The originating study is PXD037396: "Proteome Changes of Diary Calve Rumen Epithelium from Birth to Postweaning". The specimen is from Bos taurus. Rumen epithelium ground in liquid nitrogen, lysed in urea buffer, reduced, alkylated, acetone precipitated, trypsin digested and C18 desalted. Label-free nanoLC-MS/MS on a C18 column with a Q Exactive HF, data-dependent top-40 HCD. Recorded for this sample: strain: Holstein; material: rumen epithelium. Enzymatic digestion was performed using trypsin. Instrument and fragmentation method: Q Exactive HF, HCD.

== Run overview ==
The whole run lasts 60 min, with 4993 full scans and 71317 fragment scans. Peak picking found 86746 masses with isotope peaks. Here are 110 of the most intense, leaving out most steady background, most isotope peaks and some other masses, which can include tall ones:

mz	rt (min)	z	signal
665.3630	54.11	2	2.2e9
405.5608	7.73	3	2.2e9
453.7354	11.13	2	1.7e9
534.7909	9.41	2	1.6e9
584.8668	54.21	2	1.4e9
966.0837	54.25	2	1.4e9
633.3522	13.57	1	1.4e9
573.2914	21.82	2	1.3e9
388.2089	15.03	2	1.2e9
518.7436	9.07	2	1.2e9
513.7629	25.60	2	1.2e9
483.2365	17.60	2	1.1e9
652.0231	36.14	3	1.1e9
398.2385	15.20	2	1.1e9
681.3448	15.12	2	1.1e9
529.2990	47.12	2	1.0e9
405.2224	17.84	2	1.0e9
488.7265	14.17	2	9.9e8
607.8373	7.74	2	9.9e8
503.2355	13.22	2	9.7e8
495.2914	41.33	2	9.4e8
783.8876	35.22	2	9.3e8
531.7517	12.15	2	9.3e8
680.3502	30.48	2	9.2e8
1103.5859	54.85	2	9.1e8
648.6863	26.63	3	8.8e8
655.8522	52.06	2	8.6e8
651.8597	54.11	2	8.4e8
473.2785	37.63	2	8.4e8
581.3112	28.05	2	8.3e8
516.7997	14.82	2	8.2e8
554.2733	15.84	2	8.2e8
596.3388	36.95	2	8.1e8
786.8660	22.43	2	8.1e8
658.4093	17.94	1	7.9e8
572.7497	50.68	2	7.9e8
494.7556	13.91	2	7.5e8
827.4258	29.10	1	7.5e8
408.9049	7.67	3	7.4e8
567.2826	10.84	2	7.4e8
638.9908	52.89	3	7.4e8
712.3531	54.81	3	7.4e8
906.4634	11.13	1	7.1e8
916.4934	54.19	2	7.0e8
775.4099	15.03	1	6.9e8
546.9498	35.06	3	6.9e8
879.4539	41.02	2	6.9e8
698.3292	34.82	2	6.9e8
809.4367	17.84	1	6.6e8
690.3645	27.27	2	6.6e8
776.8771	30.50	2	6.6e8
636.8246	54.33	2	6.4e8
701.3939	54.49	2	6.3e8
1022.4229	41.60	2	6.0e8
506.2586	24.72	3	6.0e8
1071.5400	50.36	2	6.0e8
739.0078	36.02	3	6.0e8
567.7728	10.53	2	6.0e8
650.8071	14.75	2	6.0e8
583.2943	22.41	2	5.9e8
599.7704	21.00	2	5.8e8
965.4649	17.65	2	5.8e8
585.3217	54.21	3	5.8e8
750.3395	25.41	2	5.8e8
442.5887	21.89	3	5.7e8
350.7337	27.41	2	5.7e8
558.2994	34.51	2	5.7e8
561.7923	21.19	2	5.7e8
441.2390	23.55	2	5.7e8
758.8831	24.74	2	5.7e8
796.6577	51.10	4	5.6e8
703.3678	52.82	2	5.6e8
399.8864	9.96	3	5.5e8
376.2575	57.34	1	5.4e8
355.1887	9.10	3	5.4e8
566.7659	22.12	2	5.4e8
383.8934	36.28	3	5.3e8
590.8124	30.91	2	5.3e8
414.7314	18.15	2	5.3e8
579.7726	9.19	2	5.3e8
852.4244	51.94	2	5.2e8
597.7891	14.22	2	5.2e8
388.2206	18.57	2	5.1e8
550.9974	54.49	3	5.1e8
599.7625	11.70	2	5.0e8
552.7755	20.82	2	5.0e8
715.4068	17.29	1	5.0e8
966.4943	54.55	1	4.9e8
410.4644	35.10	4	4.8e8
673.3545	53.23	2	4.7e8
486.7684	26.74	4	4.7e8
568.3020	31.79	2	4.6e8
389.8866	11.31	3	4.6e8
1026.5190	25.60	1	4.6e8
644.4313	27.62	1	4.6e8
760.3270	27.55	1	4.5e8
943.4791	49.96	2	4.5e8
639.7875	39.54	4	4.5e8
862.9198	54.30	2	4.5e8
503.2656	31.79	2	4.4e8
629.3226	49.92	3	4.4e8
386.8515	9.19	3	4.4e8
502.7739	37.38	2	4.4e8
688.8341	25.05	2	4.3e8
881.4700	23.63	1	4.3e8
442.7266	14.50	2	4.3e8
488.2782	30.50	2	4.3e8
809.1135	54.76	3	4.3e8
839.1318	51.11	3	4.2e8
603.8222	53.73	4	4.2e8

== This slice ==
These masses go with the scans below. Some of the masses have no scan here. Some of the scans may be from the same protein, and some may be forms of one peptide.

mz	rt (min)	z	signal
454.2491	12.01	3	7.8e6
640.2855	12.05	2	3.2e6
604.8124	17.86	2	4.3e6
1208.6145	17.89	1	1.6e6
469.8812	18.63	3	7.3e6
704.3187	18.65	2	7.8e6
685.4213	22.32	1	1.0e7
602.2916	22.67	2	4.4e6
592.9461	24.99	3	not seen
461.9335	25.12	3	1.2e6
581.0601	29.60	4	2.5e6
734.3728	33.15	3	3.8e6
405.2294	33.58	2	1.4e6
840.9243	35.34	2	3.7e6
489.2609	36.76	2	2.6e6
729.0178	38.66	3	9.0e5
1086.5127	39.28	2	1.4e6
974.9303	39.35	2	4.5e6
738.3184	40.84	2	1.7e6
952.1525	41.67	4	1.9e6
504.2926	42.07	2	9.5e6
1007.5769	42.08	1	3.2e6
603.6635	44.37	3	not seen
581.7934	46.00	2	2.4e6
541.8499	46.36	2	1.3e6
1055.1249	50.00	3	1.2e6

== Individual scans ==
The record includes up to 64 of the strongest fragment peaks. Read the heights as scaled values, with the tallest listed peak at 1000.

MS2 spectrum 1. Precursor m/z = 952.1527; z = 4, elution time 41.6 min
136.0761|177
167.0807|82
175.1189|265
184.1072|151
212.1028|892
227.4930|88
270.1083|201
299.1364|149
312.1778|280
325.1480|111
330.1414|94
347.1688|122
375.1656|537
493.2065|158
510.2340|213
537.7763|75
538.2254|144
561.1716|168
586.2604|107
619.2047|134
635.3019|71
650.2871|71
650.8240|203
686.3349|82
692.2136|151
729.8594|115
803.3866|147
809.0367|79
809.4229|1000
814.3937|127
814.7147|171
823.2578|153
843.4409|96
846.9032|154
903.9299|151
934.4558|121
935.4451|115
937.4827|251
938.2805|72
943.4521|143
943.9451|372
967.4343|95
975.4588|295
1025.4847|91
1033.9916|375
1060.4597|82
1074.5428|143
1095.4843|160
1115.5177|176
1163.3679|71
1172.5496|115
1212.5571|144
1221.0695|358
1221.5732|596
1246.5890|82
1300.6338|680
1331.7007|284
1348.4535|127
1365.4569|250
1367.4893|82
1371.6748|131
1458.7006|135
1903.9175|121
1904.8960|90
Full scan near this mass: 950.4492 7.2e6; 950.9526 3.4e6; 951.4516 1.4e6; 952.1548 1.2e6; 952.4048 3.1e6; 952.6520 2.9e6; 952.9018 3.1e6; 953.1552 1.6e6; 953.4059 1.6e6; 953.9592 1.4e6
Candidate: DGPMC(cam)MMDNQGGAPNYYPNSFSAPEHQPSALEHR
Confidence in the match: 0.99
Peak labels:
mz,ion
136.08,immonium Y
175.12,y1
184.11,PN-CO internal
212.10,PN internal
270.11,b3
299.14,PNS internal
312.18,y2
375.17,PNY internal
537.78,y9++
538.23,PNYY internal
561.17,b5
635.30,y17+++
650.82,y11++
686.33,y12++
692.21,b6
729.86,y13++
803.39,y14++
809.42,y7
814.39,y21+++
823.26,b7
846.90,y15++
903.93,y16++
937.48,y8
938.28,b8
943.45,y17-H2O++
943.95,y17-NH3++
1025.48,y18-NH3++
1033.99,y18++
1074.54,y9
1115.52,y19++
1163.37,b10-NH3
1172.55,y20++
1212.56,y21-NH3++
1221.07,y21++
1221.57,y21++ isotope
1300.63,y11
1348.45,b13-NH3
1365.46,b13
1371.67,y12
1458.70,y13
1903.92,y17

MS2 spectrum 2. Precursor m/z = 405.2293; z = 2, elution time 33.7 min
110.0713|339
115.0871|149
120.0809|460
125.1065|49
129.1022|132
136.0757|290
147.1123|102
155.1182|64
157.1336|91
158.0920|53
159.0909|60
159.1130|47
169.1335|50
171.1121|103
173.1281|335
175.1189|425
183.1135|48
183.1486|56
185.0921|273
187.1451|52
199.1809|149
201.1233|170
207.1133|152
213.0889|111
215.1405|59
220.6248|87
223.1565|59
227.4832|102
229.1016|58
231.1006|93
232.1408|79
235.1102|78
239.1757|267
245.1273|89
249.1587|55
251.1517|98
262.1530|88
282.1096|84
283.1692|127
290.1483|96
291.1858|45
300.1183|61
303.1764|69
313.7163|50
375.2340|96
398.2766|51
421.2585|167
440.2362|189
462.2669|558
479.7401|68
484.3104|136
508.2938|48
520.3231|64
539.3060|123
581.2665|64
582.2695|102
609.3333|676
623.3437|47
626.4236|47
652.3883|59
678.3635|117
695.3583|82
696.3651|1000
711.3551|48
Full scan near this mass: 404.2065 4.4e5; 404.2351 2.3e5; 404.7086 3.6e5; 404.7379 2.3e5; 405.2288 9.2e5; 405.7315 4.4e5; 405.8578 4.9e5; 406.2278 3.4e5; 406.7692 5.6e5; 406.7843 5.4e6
Candidate: LSFSLSR
Confidence in the match: 0.99
Peak labels:
mz,ion
120.08,immonium F
158.09,y1-NH3
173.13,a2
175.12,y1
183.11,b2-H2O
201.12,b2
245.13,y2-NH3
262.15,y2
375.23,y3
462.27,y4
609.33,y5
678.36,y6-H2O
696.37,y6

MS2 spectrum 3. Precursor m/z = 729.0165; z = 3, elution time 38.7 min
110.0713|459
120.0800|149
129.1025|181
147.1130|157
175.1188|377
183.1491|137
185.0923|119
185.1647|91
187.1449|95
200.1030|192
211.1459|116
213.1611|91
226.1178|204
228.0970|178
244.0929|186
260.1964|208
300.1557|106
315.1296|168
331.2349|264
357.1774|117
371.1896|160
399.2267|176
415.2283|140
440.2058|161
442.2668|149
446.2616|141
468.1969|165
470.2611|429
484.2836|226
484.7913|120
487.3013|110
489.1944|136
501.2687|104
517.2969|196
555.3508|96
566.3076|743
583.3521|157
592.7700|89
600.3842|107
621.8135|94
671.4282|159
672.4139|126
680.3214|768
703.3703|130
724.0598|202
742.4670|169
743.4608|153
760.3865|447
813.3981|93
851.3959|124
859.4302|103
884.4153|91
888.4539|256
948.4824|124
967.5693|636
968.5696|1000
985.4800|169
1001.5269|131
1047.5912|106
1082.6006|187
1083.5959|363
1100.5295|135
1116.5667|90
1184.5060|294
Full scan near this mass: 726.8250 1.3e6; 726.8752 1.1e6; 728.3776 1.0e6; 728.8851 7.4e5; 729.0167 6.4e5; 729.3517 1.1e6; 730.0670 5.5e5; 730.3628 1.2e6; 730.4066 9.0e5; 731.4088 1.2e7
Candidate: LGC(cam)HPQTGFADIQGHPFFR
Confidence in the match: 0.99
Peak labels:
mz,ion
110.07,immonium H
120.08,immonium F
175.12,y1
300.16,ADI internal
357.18,DIQ internal
440.21,a4
468.20,b4
501.27,y8++
566.31,y4
592.77,b11++
703.37,y5
760.39,y6
851.40,b8
859.43,y15++
888.45,y7
1001.53,y8
1116.57,y9
1184.51,b11
Further peaks fit a co-eluting peptide: SSAQDPQAALAALGR/2 at m/z 728.38, with y5 487.30, b5 489.19, y6 600.38, y10 967.57, y11 1082.60

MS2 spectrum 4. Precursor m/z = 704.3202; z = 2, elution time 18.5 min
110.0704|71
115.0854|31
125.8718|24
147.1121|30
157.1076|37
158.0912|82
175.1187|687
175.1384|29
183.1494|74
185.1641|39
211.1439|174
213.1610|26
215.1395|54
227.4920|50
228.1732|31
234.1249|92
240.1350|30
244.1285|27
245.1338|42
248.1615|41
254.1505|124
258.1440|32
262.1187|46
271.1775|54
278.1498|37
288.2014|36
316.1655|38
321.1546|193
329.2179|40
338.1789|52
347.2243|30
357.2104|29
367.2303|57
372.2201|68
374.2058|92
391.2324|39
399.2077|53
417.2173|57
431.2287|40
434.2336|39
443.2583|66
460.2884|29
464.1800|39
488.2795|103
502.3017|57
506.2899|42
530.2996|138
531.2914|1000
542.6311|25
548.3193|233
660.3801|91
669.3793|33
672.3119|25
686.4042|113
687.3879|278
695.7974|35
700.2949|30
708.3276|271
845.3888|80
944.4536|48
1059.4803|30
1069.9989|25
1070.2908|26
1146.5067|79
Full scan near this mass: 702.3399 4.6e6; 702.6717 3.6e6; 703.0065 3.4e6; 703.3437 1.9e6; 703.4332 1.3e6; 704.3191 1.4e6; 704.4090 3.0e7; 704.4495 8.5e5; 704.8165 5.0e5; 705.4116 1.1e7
Candidate: NFSDVHPEYGSR
Confidence in the match: 0.99
Peak labels:
mz,ion
110.07,immonium H
157.11,y1-H2O
158.09,y1-NH3
175.12,y1
234.12,a2
262.12,b2
321.15,a3
464.18,b4
672.31,a6
695.80,prec-NH3++
700.29,b6
708.33,y6
845.39,y7
944.45,y8
1059.48,y9
1146.51,b10

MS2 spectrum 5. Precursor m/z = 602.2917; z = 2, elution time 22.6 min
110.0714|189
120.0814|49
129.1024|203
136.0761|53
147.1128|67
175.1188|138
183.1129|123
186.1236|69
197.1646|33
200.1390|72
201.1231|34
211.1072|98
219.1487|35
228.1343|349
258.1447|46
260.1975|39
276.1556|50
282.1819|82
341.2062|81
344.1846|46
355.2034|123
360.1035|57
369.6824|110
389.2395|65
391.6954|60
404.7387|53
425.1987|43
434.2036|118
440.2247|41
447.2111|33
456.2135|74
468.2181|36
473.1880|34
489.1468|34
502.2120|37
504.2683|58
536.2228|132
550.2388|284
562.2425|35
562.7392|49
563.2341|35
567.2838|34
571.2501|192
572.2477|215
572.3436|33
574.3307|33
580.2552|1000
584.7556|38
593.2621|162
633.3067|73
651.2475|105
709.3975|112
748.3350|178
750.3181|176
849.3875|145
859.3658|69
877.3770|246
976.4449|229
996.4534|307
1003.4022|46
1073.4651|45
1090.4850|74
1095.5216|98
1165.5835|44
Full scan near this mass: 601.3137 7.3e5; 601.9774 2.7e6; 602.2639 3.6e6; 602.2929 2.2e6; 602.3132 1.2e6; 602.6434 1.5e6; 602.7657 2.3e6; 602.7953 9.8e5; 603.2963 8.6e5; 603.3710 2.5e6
Candidate: LNVEDEDLEK
Confidence in the match: 0.99
Peak labels:
mz,ion
129.10,y1-H2O
147.11,y1
200.14,a2
211.11,b2-NH3
228.13,b2
258.14,y2-H2O
276.16,y2
360.10,DED internal
389.24,y3
473.19,VEDE internal
489.15,EDED internal
504.27,y4
633.31,y5
748.34,y6
859.37,y7-H2O
877.38,y7
976.44,y8
1073.47,y9-NH3
1090.49,y9
Further peaks fit a co-eluting peptide: KLGATTHVFVVDC(cam)SNR/3 at m/z 601.98, with y1 175.12, y4 536.22, b6 572.34, y5 651.25, b7 709.40, y6 750.32, y7 849.39, y8 996.45, y9 1095.52

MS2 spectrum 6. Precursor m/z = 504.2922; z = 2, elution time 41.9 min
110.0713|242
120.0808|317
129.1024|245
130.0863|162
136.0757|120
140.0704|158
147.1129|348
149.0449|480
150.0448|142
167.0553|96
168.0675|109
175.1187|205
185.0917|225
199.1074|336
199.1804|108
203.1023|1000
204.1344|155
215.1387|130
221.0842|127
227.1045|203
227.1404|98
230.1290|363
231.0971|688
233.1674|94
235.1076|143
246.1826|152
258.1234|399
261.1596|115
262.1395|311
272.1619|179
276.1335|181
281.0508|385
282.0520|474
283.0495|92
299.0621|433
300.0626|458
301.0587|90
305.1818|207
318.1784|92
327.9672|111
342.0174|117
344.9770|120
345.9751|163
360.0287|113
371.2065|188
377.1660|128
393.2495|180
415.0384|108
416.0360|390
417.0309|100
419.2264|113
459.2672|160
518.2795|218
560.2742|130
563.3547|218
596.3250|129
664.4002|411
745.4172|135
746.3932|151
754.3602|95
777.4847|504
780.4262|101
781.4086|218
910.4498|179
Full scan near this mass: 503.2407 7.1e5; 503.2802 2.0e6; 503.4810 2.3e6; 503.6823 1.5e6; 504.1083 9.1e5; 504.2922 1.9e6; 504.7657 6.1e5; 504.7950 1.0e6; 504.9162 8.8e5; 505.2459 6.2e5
Candidate: TELTGLFVK
Confidence in the match: 0.99
Peak labels:
mz,ion
120.08,immonium F
129.10,y1-H2O
130.09,y1-NH3
147.11,y1
203.10,a2
231.10,b2
246.18,y2
272.16,LTG internal
318.18,GLF internal
393.25,y3
419.23,TGLF internal
563.35,y5
664.40,y6
777.48,y7

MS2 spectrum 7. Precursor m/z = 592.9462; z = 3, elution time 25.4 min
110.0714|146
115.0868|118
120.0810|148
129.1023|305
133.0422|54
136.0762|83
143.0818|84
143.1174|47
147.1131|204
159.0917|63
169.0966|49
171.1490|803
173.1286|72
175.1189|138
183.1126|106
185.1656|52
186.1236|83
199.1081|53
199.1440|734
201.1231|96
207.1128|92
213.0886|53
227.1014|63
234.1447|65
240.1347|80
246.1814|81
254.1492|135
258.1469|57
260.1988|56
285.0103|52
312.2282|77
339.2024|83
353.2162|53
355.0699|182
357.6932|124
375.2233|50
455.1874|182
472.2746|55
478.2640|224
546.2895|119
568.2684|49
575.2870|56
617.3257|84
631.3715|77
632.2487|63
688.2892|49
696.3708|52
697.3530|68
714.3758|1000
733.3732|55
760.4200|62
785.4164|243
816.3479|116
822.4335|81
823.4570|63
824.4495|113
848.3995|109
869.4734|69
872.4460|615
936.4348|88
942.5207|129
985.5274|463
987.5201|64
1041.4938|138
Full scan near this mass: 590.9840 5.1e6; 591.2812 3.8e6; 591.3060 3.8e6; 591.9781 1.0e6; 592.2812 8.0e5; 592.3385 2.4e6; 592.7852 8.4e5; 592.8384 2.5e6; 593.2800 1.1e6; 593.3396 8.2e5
Candidate: unknown

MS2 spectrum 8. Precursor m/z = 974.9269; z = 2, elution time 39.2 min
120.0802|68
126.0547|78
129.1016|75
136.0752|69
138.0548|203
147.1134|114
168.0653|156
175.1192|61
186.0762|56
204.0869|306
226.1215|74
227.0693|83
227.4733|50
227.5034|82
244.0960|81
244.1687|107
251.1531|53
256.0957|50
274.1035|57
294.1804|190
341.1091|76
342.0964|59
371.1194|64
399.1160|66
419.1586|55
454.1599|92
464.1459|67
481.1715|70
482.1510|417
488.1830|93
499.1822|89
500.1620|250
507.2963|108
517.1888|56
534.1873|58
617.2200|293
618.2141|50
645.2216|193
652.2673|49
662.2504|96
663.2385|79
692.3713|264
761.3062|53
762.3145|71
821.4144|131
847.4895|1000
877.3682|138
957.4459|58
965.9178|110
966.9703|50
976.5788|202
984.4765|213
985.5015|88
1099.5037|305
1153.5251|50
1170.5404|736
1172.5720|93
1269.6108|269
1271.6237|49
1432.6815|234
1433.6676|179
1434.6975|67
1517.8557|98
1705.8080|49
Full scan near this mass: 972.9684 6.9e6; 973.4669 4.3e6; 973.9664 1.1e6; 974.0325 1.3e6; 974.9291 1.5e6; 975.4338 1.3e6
Candidate: QDDGTYVADYEGQNVFK
Confidence in the match: 0.99
Peak labels:
mz,ion
120.08,immonium F
129.10,y1-H2O
136.08,immonium Y
147.11,y1
227.07,b2-NH3
244.10,b2
274.10,DGT internal
294.18,y2
341.11,b3-H2O
342.10,b3-NH3
399.12,b4-NH3
499.18,b5-H2O
500.16,b5-NH3
507.30,y4
517.19,b5
692.37,y6
761.31,b7-H2O
821.41,y7
965.92,prec-H2O++
984.48,y8
1099.50,y9
1153.53,y10-NH3
1170.54,y10
1269.61,y11
1432.68,y12

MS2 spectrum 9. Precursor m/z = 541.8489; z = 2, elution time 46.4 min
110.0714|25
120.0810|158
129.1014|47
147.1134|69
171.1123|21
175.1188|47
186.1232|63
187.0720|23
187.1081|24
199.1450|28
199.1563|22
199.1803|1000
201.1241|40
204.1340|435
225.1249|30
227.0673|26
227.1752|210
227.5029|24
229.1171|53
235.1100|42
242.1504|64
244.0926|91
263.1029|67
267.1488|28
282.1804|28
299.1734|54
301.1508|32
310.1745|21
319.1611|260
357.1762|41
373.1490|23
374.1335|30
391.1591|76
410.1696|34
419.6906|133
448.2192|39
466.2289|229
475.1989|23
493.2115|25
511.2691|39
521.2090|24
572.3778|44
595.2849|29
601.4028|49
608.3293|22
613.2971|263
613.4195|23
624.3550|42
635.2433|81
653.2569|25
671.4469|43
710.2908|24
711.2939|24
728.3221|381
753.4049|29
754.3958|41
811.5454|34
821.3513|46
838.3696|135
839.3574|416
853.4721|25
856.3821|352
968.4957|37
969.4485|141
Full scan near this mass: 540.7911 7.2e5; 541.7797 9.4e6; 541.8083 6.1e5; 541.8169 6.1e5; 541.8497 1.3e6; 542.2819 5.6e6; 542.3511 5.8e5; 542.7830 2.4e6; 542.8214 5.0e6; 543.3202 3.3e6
Candidate: LGQLVALLQK
Confidence in the match: 0.60
Could also be: LGQLARRIR (0.30)
More than one peptide fits the precursor and some of the fragments.
Peak labels (first sequence):
mz,ion
129.10,y1-H2O
147.11,y1
171.11,b2
299.17,b3
572.38,y5
671.45,y6

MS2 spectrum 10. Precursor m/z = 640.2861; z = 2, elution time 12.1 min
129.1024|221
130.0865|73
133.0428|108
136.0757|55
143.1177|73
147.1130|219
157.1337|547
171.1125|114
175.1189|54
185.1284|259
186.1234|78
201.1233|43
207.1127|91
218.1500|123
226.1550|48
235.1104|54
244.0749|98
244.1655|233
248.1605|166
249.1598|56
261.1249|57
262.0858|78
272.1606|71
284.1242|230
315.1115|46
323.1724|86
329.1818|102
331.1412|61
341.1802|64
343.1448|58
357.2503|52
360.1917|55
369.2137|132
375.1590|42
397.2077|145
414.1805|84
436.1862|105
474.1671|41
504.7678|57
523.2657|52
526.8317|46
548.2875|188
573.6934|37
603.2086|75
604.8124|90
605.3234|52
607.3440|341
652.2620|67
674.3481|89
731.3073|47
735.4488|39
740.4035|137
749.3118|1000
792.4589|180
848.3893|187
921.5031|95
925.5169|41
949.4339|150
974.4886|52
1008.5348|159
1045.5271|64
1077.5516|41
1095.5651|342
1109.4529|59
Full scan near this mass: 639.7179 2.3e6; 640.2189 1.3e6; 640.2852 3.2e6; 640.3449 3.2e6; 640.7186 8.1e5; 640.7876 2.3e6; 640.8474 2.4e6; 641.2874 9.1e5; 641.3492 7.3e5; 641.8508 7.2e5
Candidate: VAC(cam)TVPSEC(cam)EK
Confidence in the match: 0.99
Peak labels:
mz,ion
129.10,y1-H2O
130.09,y1-NH3
133.04,immonium C(cam)
143.12,a2
147.11,y1
171.11,b2
331.14,b3
375.16,y6++
414.18,b4-H2O
436.19,y3
474.17,PSEC(cam) internal
603.21,PSEC(cam)E internal
652.26,y5
731.31,y6-H2O
749.31,y6
848.39,y7
949.43,y8
1109.45,y9
Further peaks fit a co-eluting peptide: ALSSEGKPYVTK/2 at m/z 640.35, with b2 185.13, y2 248.16, b3 272.16, y5 607.34, y7 792.46, y8 921.50, y9 1008.53, y10 1095.57

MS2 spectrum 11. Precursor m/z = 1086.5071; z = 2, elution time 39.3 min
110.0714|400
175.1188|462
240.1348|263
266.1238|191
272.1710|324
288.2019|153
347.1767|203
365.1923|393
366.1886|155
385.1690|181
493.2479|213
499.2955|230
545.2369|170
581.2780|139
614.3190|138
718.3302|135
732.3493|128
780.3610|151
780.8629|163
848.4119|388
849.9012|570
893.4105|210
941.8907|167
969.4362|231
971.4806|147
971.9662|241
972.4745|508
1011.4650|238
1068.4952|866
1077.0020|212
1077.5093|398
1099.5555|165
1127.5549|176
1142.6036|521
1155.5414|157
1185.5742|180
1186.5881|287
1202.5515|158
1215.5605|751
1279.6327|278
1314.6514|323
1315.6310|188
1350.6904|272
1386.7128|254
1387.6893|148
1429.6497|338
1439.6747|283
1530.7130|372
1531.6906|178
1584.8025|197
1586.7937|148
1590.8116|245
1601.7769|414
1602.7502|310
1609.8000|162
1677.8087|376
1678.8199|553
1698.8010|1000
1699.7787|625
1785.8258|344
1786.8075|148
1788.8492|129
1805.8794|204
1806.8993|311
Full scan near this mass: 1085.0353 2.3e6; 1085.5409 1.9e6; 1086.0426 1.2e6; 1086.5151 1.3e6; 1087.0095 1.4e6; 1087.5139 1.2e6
Candidate: GSLESPATDVFGYTEEGEKR
Confidence in the match: 0.99
Peak labels:
mz,ion
175.12,y1
240.13,b3-H2O
385.17,ESPA internal
848.41,y7
849.90,y15++
893.41,y16++
1011.47,y8
1068.50,y9
1077.51,prec-H2O++
1215.56,y10
1314.65,y11
1429.65,y12
1530.71,y13
1698.80,y15
1785.83,y16

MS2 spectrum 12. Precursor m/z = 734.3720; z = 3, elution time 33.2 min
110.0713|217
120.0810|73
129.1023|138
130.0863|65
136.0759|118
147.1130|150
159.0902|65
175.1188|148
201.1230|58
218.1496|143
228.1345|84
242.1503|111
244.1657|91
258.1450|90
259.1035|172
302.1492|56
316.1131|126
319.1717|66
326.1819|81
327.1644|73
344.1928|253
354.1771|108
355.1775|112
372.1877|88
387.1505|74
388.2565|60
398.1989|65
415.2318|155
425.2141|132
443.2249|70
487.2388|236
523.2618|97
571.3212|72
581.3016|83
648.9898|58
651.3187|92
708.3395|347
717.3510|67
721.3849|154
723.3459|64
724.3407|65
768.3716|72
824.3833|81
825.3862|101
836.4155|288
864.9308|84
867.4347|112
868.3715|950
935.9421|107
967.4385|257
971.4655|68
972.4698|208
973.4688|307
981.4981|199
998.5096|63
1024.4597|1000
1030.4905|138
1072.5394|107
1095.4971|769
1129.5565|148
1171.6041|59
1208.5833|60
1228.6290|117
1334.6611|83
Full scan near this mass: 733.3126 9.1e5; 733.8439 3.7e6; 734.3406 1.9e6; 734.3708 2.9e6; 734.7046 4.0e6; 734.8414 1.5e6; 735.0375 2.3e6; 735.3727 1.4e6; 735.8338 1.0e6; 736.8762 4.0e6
Candidate: SGISQGHTVYVVHDGFEGLAK
Confidence in the match: 0.99
Peak labels:
mz,ion
110.07,immonium H
120.08,immonium F
129.10,y1-H2O
130.09,y1-NH3
136.08,immonium Y
147.11,y1
201.12,y2-NH3
218.15,y2
242.15,GLA internal
258.15,b3
327.16,b4-H2O
388.26,y4
425.21,b9-H2O++
487.24,y9++
721.38,y7
768.37,b8
836.42,y8
864.93,y16++
867.43,b9
935.94,b18++
972.47,y18++
973.47,y9
1030.49,b10
1072.54,y10
1129.56,b11
1171.60,y11
1228.63,b12
1334.66,y12

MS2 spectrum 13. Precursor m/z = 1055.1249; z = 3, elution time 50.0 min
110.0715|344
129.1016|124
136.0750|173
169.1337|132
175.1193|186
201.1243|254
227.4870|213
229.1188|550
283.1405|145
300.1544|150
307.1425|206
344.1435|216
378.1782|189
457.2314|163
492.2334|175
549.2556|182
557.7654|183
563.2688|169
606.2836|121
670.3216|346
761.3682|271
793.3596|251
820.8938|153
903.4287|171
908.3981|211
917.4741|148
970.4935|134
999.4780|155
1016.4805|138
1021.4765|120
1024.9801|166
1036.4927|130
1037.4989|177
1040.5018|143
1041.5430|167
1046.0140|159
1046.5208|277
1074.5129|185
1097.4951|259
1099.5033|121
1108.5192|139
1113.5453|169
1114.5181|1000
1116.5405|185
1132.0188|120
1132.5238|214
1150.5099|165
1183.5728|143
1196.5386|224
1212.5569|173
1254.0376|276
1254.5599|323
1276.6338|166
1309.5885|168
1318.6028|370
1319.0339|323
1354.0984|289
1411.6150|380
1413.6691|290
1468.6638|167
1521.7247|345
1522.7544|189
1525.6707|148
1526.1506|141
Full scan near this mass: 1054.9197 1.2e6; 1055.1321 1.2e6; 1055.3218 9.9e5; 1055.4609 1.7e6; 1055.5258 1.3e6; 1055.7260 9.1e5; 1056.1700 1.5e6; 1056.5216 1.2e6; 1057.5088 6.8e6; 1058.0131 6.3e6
Candidate: IDLDAEDEDVQDAREDALEIDTEASEEK
Confidence in the match: 0.90
Peak labels:
mz,ion
129.10,y1-H2O
201.12,a2
229.12,b2
300.15,LDA internal
457.23,b4
492.23,y4
563.27,y5
793.36,y7
903.43,y16++
908.40,y8
1021.48,y9
1024.98,y18++
1074.51,y19++
1132.02,y20++
1132.52,y10-H2O
1150.51,y10
1196.54,y21++
1254.04,y22++
1309.59,y23-H2O++
1354.10,y24++
1411.62,y25++
1525.67,y27++

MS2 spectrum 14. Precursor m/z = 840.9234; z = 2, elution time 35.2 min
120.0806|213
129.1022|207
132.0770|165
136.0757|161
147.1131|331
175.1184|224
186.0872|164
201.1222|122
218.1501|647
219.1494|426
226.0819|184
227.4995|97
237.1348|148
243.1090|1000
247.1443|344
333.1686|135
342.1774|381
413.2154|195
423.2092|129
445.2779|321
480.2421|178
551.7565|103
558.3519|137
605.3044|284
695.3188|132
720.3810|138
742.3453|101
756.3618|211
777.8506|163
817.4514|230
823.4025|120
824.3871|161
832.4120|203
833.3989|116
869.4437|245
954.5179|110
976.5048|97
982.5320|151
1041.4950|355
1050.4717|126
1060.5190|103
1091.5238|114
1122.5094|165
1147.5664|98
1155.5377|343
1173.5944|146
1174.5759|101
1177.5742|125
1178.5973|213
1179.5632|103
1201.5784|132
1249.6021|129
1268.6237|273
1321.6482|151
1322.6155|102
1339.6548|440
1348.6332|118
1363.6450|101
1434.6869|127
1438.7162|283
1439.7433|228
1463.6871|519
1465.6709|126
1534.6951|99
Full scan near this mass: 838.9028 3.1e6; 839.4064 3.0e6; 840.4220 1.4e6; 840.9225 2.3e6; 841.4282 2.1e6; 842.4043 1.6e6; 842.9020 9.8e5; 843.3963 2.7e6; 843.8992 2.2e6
Candidate: no confident match

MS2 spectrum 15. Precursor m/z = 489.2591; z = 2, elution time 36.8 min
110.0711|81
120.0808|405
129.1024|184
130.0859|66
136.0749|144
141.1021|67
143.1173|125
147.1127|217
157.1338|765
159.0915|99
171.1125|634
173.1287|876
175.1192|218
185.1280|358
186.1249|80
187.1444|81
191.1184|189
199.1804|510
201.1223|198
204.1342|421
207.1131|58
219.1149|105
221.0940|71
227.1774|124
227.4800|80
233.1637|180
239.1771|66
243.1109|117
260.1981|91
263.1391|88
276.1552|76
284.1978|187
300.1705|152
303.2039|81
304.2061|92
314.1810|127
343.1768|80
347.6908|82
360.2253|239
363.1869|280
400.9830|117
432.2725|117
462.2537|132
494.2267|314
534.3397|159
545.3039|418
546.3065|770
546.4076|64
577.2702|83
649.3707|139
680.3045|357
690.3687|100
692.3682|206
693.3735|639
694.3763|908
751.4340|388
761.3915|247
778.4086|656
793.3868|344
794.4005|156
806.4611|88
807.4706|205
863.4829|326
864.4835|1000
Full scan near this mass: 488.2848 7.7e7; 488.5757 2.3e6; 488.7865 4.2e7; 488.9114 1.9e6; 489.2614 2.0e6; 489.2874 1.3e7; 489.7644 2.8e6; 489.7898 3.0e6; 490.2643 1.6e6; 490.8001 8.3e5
Candidate: AIIWMSEK
Confidence in the match: 0.99
Peak labels:
mz,ion
129.10,y1-H2O
130.09,y1-NH3
147.11,y1
157.13,a2
159.09,immonium W
185.13,b2
276.16,y2
363.19,y3
494.23,y4
680.30,y5
793.39,y6

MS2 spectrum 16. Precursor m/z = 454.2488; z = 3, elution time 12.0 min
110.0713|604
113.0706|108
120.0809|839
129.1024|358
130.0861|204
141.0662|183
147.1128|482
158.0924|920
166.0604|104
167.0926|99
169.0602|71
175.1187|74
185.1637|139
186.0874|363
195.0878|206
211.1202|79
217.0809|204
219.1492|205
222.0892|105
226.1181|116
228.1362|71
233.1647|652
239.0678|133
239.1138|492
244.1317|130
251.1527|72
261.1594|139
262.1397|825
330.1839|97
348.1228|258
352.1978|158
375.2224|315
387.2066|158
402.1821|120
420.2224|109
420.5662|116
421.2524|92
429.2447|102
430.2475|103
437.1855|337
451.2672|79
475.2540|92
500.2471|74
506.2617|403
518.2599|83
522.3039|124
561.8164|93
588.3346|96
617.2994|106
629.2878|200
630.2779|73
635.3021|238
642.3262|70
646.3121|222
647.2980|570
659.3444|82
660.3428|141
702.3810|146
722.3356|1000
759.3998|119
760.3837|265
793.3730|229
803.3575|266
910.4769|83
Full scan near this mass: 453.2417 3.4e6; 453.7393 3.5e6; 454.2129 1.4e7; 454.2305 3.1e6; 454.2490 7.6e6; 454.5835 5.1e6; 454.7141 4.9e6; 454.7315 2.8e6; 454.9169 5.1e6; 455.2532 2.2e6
Candidate: THLVAHNINVDK
Confidence in the match: 0.99
Peak labels:
mz,ion
110.07,immonium H
129.10,y1-H2O
130.09,y1-NH3
147.11,y1
211.12,a2
239.11,b2
244.13,y2-H2O
262.14,y2
330.18,b6++
352.20,b3
387.21,b7++
420.22,y7++
420.57,y11+++
421.25,HLVA internal
451.27,b4
475.25,y4
522.30,b5
561.82,y10++
588.33,y5
702.38,y6
910.48,y8
Further peaks fit a co-eluting peptide: NASEMIDK/2 at m/z 454.21, with b2 186.09, y3 375.22, y4 506.26, y6 722.34, y7 793.37

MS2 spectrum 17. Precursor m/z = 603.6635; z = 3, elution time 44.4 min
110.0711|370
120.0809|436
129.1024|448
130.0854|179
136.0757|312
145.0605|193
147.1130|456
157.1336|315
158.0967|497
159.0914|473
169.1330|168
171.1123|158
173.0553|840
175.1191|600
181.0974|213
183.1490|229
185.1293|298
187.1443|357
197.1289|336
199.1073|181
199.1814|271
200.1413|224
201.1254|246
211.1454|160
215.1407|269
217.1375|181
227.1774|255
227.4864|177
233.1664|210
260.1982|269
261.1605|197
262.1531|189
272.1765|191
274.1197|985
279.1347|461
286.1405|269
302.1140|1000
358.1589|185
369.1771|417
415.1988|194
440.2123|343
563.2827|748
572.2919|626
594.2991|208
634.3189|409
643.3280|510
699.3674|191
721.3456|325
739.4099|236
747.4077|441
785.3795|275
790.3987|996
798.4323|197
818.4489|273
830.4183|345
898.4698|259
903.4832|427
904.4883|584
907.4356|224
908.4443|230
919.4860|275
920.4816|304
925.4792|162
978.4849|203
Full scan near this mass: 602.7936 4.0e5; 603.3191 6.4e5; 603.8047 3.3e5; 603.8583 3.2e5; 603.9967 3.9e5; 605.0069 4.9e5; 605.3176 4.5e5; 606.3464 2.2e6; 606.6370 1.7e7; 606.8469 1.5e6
Candidate: DLKLDNVLLDSEGHIK
Confidence in the match: 0.85
Peak labels:
mz,ion
110.07,immonium H
129.10,y1-H2O
130.09,y1-NH3
147.11,y1
201.13,a2
260.20,y2
699.37,b6
785.38,y7
798.43,b7
898.47,y8
Further peaks fit a co-eluting peptide: DWLFAPHYR/2 at m/z 602.80, with y1 175.12, b2 302.11, b3 415.20, y4 572.29, y5 643.33, y6 790.40, y7 903.48

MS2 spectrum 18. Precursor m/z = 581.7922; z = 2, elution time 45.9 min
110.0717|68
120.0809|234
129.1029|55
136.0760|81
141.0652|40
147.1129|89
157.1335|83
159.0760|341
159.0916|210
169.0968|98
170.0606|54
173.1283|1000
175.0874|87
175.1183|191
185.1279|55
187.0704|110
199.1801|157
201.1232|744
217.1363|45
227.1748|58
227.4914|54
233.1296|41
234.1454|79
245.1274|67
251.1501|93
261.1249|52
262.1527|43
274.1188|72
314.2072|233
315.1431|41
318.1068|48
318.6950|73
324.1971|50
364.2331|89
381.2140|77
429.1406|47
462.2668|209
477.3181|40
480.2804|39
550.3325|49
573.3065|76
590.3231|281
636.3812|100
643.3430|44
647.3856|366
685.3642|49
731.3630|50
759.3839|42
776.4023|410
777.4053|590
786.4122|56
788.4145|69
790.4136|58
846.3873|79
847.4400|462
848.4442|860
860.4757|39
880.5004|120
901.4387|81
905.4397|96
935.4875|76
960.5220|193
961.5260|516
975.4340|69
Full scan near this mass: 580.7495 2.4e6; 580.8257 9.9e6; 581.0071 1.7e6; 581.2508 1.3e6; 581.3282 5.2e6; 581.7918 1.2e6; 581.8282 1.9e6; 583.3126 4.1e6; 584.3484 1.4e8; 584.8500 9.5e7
Candidate: GTVDFYFSVK
Confidence in the match: 0.90
Peak labels:
mz,ion
120.08,immonium F
129.10,y1-H2O
136.08,immonium Y
141.07,b2-H2O
147.11,y1
159.08,b2
462.27,y4-H2O
480.28,y4
643.34,y5
790.41,y6
905.44,y7
Further peaks fit a co-eluting peptide: SLLAWQSLSR/2 at m/z 580.83, with y1 175.12, b2 201.12, y2 262.15, b3 314.21, y5 590.32, y6 776.40, b7 786.41, y7 847.44, y8 960.52

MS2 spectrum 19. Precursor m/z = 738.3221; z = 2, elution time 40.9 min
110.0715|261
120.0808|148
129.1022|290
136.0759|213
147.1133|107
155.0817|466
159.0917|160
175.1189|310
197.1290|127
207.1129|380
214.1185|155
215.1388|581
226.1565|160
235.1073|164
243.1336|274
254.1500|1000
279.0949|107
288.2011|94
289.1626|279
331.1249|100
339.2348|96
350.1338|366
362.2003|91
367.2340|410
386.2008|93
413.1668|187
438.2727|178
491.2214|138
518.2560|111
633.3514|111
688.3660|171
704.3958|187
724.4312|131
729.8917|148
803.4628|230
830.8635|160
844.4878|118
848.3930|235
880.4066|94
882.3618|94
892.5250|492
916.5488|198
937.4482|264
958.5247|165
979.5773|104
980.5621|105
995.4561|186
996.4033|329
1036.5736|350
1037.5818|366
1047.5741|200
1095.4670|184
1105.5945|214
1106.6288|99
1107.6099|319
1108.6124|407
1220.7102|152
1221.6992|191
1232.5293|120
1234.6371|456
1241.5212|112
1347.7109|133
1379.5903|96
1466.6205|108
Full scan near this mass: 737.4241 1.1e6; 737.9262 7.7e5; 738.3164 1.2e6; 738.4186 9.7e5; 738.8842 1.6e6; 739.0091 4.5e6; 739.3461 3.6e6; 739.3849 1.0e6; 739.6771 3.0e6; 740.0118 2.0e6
Candidate: AYDMFC(cam)GLDQQK
Confidence in the match: 0.99
Peak labels:
mz,ion
120.08,immonium F
129.10,y1-H2O
136.08,immonium Y
147.11,y1
207.11,a2
235.11,b2
350.13,b3
386.20,y3-NH3
518.26,y4
688.37,y6
848.39,y7
995.46,y8
1241.52,y10
Further peaks fit a co-eluting peptide: EIVNVGHSFHVNFEDSDNR/3 at m/z 739.01, with y1 175.12, b2 243.13, y2 289.16, y4 491.22, y7 882.36, y8 996.40, y9 1095.47, y10 1232.53, y11 1379.59, y12 1466.62

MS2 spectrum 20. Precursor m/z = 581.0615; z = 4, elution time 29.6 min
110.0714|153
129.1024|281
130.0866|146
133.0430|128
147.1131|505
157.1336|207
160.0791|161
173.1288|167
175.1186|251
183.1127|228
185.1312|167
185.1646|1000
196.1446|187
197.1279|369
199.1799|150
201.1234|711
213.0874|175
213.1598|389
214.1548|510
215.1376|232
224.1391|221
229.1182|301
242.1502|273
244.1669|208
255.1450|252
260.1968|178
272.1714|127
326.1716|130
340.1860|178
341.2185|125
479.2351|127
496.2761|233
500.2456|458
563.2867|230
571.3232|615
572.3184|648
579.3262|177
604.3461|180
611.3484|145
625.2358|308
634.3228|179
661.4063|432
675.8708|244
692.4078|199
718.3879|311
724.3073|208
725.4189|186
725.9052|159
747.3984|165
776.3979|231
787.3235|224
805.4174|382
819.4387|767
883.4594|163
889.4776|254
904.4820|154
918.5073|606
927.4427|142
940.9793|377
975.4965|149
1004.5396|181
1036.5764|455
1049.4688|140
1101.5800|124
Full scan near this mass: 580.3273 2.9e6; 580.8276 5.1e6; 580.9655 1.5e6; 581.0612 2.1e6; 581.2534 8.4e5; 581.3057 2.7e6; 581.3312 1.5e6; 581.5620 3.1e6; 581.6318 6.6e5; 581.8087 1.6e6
Candidate: IVEVN(deam)GVC(cam)VEGKPHGEVVSAIK
Confidence in the match: 0.85
Peak labels:
mz,ion
110.07,immonium H
129.10,y1-H2O
130.09,y1-NH3
133.04,immonium C(cam)
147.11,y1
185.16,a2
201.12,y4-NH3++
213.16,b2
260.20,y2
611.35,y12++
634.32,b12-H2O++
675.87,y13++
805.42,y15++
883.46,y17++
940.98,y18++
1036.58,y10

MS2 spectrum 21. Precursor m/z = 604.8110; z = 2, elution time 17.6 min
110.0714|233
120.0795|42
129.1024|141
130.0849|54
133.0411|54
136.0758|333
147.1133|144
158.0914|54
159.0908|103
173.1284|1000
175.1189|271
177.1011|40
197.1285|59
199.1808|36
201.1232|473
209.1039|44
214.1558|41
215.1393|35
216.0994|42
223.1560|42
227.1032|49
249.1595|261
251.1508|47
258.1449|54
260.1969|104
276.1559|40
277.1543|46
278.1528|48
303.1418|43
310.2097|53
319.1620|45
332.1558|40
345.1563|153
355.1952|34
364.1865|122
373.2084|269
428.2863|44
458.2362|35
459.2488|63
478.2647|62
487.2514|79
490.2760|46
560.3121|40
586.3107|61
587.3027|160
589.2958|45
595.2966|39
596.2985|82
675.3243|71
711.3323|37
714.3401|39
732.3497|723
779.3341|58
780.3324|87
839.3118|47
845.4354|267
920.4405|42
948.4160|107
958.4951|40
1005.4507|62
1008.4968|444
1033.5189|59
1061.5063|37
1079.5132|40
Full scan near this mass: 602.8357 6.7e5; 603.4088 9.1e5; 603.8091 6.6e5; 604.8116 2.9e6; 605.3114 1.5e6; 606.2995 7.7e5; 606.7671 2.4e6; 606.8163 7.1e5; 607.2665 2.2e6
Candidate: TVYIGSTNPEK
Confidence in the match: 0.99
Peak labels:
mz,ion
129.10,y1-H2O
130.08,y1-NH3
136.08,immonium Y
147.11,y1
173.13,a2
201.12,b2
216.10,TN internal
227.10,PE internal
249.16,YI-CO internal
258.14,y2-H2O
276.16,y2
277.15,YI internal
355.20,y3-H2O
364.19,b3
373.21,y3
487.25,y4
596.30,prec-NH3++
675.32,y6
714.34,y7-H2O
732.35,y7
845.44,y8
1008.50,y9

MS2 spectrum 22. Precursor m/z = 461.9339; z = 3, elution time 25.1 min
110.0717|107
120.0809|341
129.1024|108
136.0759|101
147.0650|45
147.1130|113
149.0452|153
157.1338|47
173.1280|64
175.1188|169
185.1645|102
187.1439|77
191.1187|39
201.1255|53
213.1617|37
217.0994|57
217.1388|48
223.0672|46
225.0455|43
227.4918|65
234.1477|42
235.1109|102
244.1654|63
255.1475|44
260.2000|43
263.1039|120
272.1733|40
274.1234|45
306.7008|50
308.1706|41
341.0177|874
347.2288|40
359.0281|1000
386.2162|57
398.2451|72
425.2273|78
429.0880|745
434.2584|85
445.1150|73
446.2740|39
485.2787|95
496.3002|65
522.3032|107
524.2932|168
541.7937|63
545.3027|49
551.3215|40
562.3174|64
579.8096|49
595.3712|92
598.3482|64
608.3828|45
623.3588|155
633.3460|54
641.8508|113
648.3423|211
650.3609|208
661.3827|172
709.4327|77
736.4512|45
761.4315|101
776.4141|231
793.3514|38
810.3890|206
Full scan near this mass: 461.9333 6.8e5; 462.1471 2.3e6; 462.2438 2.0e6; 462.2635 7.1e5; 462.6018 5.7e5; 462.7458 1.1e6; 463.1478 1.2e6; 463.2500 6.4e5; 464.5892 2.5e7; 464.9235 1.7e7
Candidate: RNPGVVIYVNPR
Confidence in the match: 0.99
Peak labels:
mz,ion
136.08,immonium Y
175.12,y1
255.15,y2-NH3
272.17,y2
386.22,y3
425.23,b4
485.28,y4
496.30,a5
524.29,b5
595.37,a6
623.36,b6
648.34,y5
736.45,b7
761.43,y6

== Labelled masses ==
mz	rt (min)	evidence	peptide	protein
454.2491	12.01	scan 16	THLVAHNINVDK	Odorant-binding protein (P07435)
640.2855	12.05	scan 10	VAC(cam)TVPSEC(cam)EK	SLC5A1
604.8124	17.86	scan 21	TVYIGSTNPEK	Odorant-binding protein (P07435)
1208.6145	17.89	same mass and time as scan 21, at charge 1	TVYIGSTNPEK	Odorant-binding protein (P07435)
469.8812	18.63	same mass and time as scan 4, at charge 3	NFSDVHPEYGSR	CAT
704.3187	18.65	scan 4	NFSDVHPEYGSR	CAT
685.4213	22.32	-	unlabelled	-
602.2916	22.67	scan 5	LNVEDEDLEK	Odorant-binding protein (P07435)
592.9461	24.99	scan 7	unlabelled	-
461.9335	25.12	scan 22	RNPGVVIYVNPR	MRPL43
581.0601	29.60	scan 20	IVEVN(deam)GVC(cam)VEGKPHGEVVSAIK	NHERF1
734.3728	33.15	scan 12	SGISQGHTVYVVHDGFEGLAK	PFKL
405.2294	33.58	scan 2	LSFSLSR	MRPL43
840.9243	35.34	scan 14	unlabelled	-
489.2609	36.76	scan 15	AIIWMSEK	PFKL
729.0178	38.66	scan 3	LGC(cam)HPQTGFADIQGHPFFR	PRKCI
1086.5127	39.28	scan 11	GSLESPATDVFGYTEEGEKR	PSMD12
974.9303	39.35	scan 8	QDDGTYVADYEGQNVFK	Odorant-binding protein (P07435)
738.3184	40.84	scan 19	AYDMFC(cam)GLDQQK	SLC5A1
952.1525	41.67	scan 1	DGPMC(cam)MMDNQGGAPNYYPNSFSAPEHQPSALEHR	CAT
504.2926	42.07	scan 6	TELTGLFVK	a variant or close relative of Odorant-binding protein (P07435)
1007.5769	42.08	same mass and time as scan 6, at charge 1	TELTGLFVK	a variant or close relative of Odorant-binding protein (P07435)
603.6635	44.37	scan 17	DLKLDNVLLDSEGHIK	PRKCI
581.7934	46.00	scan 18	GTVDFYFSVK	Odorant-binding protein (P07435)
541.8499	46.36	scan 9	LGQLVALLQK (uncertain)	SUN1, if the peptide is right
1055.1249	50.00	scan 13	IDLDAEDEDVQDAREDALEIDTEASEEK	SLC5A1

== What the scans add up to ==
- Scans 1 and 4: 2 peptides of Catalase (CAT, P00432). These scans cover residues 389-422 and 481-492 of its 527 residues.
- Scans 2 and 22: 2 peptides of Large ribosomal subunit protein mL43 (MRPL43, Q95KE5). These scans cover residues 29-35 and 57-68 of its 159 residues.
- Scans 3 and 17: 2 peptides of Protein kinase C (PRKCI, F1MQ96). These scans cover residues 378-393 and 505-523 of its 596 residues.
- Scans 5, 6, 8, 16, 18 and 21: 6 peptides of Odorant-binding protein (P07435) or of its close relatives.
- Scans 10, 13 and 19: 3 peptides of Sodium/glucose cotransporter 1 (SLC5A1, F1MD24). These scans cover residues 343-353, 571-598 and 605-616 of its 664 residues.
- Scans 12 and 15: 2 peptides of ATP-dependent 6-phosphofructokinase, liver type (PFKL, A1A4J1). These scans cover residues 424-444 and 682-689 of its 780 residues.